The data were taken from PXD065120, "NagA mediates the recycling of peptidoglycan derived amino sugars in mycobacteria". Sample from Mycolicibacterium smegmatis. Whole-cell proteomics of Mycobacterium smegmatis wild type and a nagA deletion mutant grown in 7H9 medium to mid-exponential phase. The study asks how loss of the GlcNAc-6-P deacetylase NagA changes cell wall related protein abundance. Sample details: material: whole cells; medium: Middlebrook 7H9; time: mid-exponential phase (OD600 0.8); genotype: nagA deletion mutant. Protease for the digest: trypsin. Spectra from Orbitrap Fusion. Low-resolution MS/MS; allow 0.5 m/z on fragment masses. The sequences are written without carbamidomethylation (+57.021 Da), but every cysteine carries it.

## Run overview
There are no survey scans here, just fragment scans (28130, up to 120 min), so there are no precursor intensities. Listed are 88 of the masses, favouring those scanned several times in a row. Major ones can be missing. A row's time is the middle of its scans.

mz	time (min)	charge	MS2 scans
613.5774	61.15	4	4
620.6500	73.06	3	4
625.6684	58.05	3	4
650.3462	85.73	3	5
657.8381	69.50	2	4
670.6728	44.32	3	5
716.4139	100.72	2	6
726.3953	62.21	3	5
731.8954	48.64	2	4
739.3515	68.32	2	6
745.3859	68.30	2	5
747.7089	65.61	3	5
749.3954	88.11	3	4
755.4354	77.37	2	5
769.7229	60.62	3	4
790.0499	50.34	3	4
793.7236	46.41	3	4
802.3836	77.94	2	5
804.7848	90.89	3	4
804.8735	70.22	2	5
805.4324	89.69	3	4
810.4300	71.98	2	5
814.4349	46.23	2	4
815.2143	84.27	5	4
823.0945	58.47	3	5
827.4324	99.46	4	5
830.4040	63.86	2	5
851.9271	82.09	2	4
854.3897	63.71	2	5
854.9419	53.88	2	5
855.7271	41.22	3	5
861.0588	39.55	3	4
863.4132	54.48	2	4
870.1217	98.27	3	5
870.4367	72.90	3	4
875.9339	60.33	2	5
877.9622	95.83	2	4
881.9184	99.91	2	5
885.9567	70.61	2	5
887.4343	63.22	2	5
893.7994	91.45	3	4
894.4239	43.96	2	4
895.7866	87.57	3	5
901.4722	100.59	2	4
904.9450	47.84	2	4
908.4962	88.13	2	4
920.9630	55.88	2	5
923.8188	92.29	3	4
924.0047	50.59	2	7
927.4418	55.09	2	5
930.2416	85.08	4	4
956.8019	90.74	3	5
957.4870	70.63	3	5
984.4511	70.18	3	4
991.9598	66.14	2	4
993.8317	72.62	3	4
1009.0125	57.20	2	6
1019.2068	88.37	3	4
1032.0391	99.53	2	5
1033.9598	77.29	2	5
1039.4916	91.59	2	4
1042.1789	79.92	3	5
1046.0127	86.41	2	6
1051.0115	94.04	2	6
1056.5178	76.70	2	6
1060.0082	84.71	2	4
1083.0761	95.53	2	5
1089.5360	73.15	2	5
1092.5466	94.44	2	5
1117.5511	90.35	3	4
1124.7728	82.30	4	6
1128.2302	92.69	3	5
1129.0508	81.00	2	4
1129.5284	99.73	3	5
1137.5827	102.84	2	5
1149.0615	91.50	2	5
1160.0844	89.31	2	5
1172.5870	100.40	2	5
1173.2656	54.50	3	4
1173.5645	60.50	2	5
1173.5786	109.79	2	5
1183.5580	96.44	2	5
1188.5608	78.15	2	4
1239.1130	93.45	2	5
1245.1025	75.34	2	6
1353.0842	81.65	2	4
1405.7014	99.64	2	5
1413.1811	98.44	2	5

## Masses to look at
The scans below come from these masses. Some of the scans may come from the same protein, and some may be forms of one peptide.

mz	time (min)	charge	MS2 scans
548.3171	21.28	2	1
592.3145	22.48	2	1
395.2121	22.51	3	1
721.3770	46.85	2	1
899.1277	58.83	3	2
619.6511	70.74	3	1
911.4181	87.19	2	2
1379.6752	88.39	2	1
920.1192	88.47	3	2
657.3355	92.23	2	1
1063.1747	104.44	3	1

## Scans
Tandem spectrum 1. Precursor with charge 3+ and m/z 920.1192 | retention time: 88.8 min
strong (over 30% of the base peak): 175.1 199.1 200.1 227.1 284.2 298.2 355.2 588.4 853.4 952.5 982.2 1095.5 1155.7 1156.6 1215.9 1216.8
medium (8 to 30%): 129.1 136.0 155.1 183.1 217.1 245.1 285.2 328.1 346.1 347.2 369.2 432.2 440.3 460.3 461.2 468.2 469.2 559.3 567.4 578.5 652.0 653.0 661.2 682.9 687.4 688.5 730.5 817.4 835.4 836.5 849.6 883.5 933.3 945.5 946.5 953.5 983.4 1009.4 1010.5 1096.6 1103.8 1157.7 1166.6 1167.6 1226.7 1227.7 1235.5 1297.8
Top hit: THGNGDASLVGPEPEAAPLEEVGLGWR (99%)
Annotation: 175.1 = y1 | 588.4 = y5 | 687.4 = y6 | 945.5 = y8 | 1155.7 = y10 | 578.5 = y10++ | 1226.7 = y11 | 1297.8 = y12 | 853.4 = b9 | 952.5 = b10 | 1009.4 = b11 | 1235.5 = b13 | 835.4 = b9-H2O | 1010.5 = b11 iso1 | 1227.7 = y11 iso1

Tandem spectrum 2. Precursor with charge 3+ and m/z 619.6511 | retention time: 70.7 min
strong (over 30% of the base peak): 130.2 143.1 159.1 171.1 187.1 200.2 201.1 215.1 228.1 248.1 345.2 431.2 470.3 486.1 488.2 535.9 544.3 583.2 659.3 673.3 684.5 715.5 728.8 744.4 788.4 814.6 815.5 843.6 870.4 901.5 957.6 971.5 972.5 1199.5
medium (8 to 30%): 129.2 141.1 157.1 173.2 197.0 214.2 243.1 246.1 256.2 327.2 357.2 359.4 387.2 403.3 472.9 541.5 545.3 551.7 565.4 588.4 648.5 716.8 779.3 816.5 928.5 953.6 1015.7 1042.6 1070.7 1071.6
Top hit: DAITSGLEVTWTHTPTK (99%)
Annotation: 248.1 = y2 | 345.2 = y3 | 173.2 = y3++ | 583.2 = y5 | 684.5 = y6 | 870.4 = y7 | 971.5 = y8 | 486.1 = y8++ | 1070.7 = y9 | 535.9 = y9++ | 1199.5 = y10 | 728.8 = y13++ | 779.3 = y14++ | 187.1 = b2 | 488.2 = b5 | 129.2 = y1-H2O | 327.2 = y3-H2O | 565.4 = y5-H2O | 159.1 = immonium W | 1071.6 = y9 iso1

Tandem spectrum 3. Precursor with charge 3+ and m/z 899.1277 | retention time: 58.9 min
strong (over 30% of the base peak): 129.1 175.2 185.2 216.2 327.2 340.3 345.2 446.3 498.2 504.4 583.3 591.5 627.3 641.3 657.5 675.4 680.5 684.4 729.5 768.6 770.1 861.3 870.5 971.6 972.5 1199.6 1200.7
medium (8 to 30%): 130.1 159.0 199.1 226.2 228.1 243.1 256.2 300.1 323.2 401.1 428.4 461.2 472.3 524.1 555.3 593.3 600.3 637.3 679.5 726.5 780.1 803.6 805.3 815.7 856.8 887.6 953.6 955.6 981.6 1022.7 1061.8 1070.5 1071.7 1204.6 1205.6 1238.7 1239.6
Relative to scan 2, this peptide measures about 838.43 Da heavier. Recurring here: that scan's y3, y5, y6, y7, y8, y9 and y10.
Top hit: NPQGTGVGKDAITSGLEVTWTHTPTK (90%)
Annotation: 345.2 = y3 | 446.3 = y4 | 583.3 = y5 | 684.4 = y6 | 870.5 = y7 | 971.6 = y8 | 1070.5 = y9 | 1199.6 = y10 | 600.3 = y10++ | 861.3 = y25+++ | 340.3 = b3 | 199.1 = b4++ | 498.2 = b5 | 555.3 = b6 | 129.1 = y1-H2O | 428.4 = y4-H2O | 953.6 = y8-H2O | 323.2 = b3-NH3 | 637.3 = b7-NH3 | 159.0 = immonium W | 1200.7 = y10 iso1

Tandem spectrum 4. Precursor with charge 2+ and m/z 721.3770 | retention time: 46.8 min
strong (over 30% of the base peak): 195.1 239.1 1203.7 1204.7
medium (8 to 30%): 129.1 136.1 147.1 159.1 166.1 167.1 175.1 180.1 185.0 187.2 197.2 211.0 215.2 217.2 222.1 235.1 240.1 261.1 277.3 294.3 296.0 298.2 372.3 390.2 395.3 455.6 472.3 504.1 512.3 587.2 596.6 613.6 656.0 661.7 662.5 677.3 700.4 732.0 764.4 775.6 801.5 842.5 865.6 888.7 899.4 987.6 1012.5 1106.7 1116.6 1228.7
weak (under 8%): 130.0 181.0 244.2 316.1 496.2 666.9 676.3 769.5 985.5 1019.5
Top hit: THPSMLTSDLALR (99%)
Annotation: 175.1 = y1 | 472.3 = y4 | 587.2 = y5 | 775.6 = y7 | 888.7 = y8 | 1019.5 = y9 | 1106.7 = y10 | 1203.7 = y11 | 239.1 = b2 | 211.0 = a2 | 395.3 = a4 | 1204.7 = y11 iso1

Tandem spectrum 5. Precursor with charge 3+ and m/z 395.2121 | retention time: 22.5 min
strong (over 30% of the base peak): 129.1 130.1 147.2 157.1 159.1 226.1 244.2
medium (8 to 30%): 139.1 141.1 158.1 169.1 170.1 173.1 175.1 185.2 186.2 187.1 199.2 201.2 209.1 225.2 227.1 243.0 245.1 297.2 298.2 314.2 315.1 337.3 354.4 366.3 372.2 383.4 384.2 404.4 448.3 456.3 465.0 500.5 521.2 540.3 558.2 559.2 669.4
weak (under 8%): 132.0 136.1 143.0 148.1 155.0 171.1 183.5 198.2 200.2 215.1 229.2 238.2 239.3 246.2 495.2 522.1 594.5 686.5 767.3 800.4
Top hit: SPAGANQWKPK (99%)
Annotation: 147.2 = y1 | 244.2 = y2 | 372.2 = y3 | 558.2 = y4 | 686.5 = y5 | 800.4 = y6 | 465.0 = y8++ | 500.5 = y9++ | 185.2 = b2 | 129.1 = y1-H2O | 226.1 = y2-H2O | 238.2 = b3-H2O | 157.1 = a2 | 540.3 = y4-H2O or y10-NH3++ | 159.1 = immonium W

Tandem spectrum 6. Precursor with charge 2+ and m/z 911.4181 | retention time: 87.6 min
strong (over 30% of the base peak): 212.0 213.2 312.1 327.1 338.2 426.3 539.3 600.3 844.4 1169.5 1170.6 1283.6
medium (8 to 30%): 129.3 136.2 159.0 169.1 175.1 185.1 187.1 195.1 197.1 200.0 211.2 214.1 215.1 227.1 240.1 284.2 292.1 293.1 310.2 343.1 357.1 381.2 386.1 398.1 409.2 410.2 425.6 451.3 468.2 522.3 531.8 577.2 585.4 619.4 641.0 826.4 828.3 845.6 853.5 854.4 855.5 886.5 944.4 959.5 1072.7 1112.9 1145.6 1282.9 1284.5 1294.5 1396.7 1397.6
Top hit: NPDVINPLDEDFDYR (99%)
Annotation: 175.1 = y1 | 338.2 = y2 | 600.3 = y4 | 844.4 = y6 | 959.5 = y7 | 1169.5 = y9 | 585.4 = y9++ | 1283.6 = y10 | 1396.7 = y11 | 854.4 = y14++ | 212.0 = b2 | 327.1 = b3 | 426.3 = b4 | 539.3 = b5 | 826.4 = y6-H2O | 195.1 = b2-NH3 | 310.2 = b3-NH3 | 409.2 = b4-NH3 | 522.3 = b5-NH3 | 136.2 = immonium Y | 1170.6 = y9 iso1 | 1284.5 = y10 iso1 | 1397.6 = y11 iso1

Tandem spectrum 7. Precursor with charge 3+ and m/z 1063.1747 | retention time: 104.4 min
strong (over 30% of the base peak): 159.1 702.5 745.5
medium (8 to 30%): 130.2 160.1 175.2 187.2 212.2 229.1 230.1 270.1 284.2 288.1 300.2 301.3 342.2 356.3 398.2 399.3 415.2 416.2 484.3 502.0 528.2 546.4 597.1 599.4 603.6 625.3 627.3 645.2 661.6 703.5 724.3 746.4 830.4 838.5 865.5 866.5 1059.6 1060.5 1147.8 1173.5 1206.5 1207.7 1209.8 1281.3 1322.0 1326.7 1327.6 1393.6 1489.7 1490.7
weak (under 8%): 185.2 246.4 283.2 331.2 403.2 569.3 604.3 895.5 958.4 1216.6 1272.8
Top hit: ADIVEVMHTSQDWWPADFGHYGPLFIR (99%)
Annotation: 175.2 = y1 | 288.1 = y2 | 645.2 = y5 | 702.5 = y6 | 865.5 = y7 | 502.0 = y8++ | 1059.6 = y9 | 1206.5 = y10 | 661.6 = y11++ | 1489.7 = y13 | 745.5 = y13++ | 838.5 = y14++ | 1281.3 = y21++ | 187.2 = b2 | 300.2 = b3 | 528.2 = b5 | 627.3 = b6 | 895.5 = b8 | 1326.7 = b12 | 283.2 = b3-NH3 | 599.4 = a6 | 159.1 = immonium W | 703.5 = y6 iso1 | 1060.5 = y9 iso1 | 1327.6 = b12 iso1 | 1490.7 = y13 iso1

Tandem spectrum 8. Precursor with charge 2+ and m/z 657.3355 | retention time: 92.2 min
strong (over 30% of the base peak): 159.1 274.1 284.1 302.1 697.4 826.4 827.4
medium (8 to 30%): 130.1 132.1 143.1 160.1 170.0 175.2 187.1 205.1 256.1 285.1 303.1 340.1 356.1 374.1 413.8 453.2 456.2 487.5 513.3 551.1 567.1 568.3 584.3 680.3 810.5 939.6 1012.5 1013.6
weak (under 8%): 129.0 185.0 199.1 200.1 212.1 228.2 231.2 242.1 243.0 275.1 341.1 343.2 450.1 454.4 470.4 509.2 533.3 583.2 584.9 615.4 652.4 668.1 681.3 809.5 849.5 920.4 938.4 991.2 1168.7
Top hit: DWWPNQLNLK (98%)
Annotation: 374.1 = y3 | 487.5 = y4 | 615.4 = y5 | 826.4 = y7 | 413.8 = y7++ | 1012.5 = y8 | 302.1 = b2 | 129.0 = y1-H2O | 130.1 = y1-NH3 | 242.1 = y2-H2O | 356.1 = y3-H2O | 284.1 = b2-H2O | 567.1 = b4-H2O | 274.1 = a2 | 159.1 = immonium W | 827.4 = y7 iso1

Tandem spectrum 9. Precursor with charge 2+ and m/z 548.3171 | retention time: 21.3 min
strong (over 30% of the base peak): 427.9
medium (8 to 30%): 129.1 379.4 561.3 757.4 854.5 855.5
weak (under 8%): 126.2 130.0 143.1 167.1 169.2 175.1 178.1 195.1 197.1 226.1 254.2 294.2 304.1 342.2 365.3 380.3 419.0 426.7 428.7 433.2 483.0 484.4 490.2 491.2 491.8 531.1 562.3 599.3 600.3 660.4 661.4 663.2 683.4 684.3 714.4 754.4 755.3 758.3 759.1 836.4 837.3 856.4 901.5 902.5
Top hit: IKPPVAGGSNR (99%)
Annotation: 175.1 = y1 | 490.2 = y5 | 561.3 = y6 | 660.4 = y7 | 757.4 = y8 | 379.4 = y8++ | 854.5 = y9 | 427.9 = y9++ | 837.3 = y9-NH3 | 491.2 = y5 iso1 | 562.3 = y6 iso1 | 661.4 = y7 iso1 | 758.3 = y8 iso1 | 855.5 = y9 iso1

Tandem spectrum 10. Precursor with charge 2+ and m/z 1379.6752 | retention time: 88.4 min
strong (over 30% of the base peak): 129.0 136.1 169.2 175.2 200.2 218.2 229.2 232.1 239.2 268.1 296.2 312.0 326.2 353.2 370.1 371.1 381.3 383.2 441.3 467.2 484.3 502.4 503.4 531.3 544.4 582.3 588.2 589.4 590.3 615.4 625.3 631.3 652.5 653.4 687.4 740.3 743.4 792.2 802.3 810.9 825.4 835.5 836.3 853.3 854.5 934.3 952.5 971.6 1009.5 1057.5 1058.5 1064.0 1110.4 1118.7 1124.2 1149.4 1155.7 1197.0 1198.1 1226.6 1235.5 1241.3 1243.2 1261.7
The same neutral mass as scan 1, at another charge and at about the same time. Shared peaks include that scan's b9, b10, b11, b13, y1, y6, y10 and y11.
Top hit: THGNGDASLVGPEPEAAPLEEVGLGWR (99%)
Annotation: 175.2 = y1 | 531.3 = y4 | 687.4 = y6 | 1155.7 = y10 | 1226.6 = y11 | 239.2 = b2 | 296.2 = b3 | 467.2 = b5 | 582.3 = b6 | 740.3 = b8 | 853.3 = b9 | 952.5 = b10 | 1009.5 = b11 | 1235.5 = b13

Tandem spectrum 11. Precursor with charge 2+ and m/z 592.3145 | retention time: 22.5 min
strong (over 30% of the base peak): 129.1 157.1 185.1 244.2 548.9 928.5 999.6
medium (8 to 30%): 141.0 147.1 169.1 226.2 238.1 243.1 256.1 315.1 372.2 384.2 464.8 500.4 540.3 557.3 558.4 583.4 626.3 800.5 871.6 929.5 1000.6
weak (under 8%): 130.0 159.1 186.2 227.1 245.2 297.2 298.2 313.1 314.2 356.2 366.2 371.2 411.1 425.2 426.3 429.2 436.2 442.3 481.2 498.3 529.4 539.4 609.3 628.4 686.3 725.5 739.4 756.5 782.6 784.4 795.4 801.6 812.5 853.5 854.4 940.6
Same neutral mass as scan 5, at another charge and at about the same time. The peaks in common include that scan's b2, y1, y2, y3, y4, y6, y8++ and y9++.
Top hit: SPAGANQWKPK (99%)
Annotation: 147.1 = y1 | 244.2 = y2 | 372.2 = y3 | 558.4 = y4 | 800.5 = y6 | 871.6 = y7 | 928.5 = y8 | 464.8 = y8++ | 999.6 = y9 | 500.4 = y9++ | 548.9 = y10++ | 185.1 = b2 | 256.1 = b3 | 313.1 = b4 | 384.2 = b5 | 498.3 = b6 | 626.3 = b7 | 812.5 = b8 | 940.6 = b9 | 129.1 = y1-H2O | 226.2 = y2-H2O | 853.5 = y7-H2O | 238.1 = b3-H2O | 366.2 = b5-H2O | 481.2 = b6-NH3 | 609.3 = b7-NH3 | 795.4 = b8-NH3 | 157.1 = a2 | 356.2 = a5 | 784.4 = a8 | 583.4 = precursor-H2O++ | 159.1 = immonium W | 801.6 = y6 iso1 | 929.5 = y8 iso1 | 1000.6 = y9 iso1

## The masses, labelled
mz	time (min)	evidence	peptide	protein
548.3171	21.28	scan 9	IKPPVAGGSNR	katG1
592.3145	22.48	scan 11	SPAGANQWKPK	katG1
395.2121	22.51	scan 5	SPAGANQWKPK	katG1
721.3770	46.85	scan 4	THPSMLTSDLALR	katG1
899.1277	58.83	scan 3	NPQGTGVGKDAITSGLEVTWTHTPTK	katG1
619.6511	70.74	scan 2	DAITSGLEVTWTHTPTK	katG1
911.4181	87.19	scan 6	NPDVINPLDEDFDYR	katG1
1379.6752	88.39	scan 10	THGNGDASLVGPEPEAAPLEEVGLGWR	katG1
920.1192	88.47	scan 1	THGNGDASLVGPEPEAAPLEEVGLGWR	katG1
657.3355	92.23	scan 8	DWWPNQLNLK	katG1
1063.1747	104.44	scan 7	ADIVEVMHTSQDWWPADFGHYGPLFIR	katG1

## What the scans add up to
- Scans 1, 2, 3, 4, 5, 6, 7, 8, 9, 10 and 11: 9 peptides of Catalase-peroxidase 1 (katG1, A0R609). These scans cover residues 32-52, 57-71, 84-110, 282-334, 353-363 and 380-392 of its 739 residues.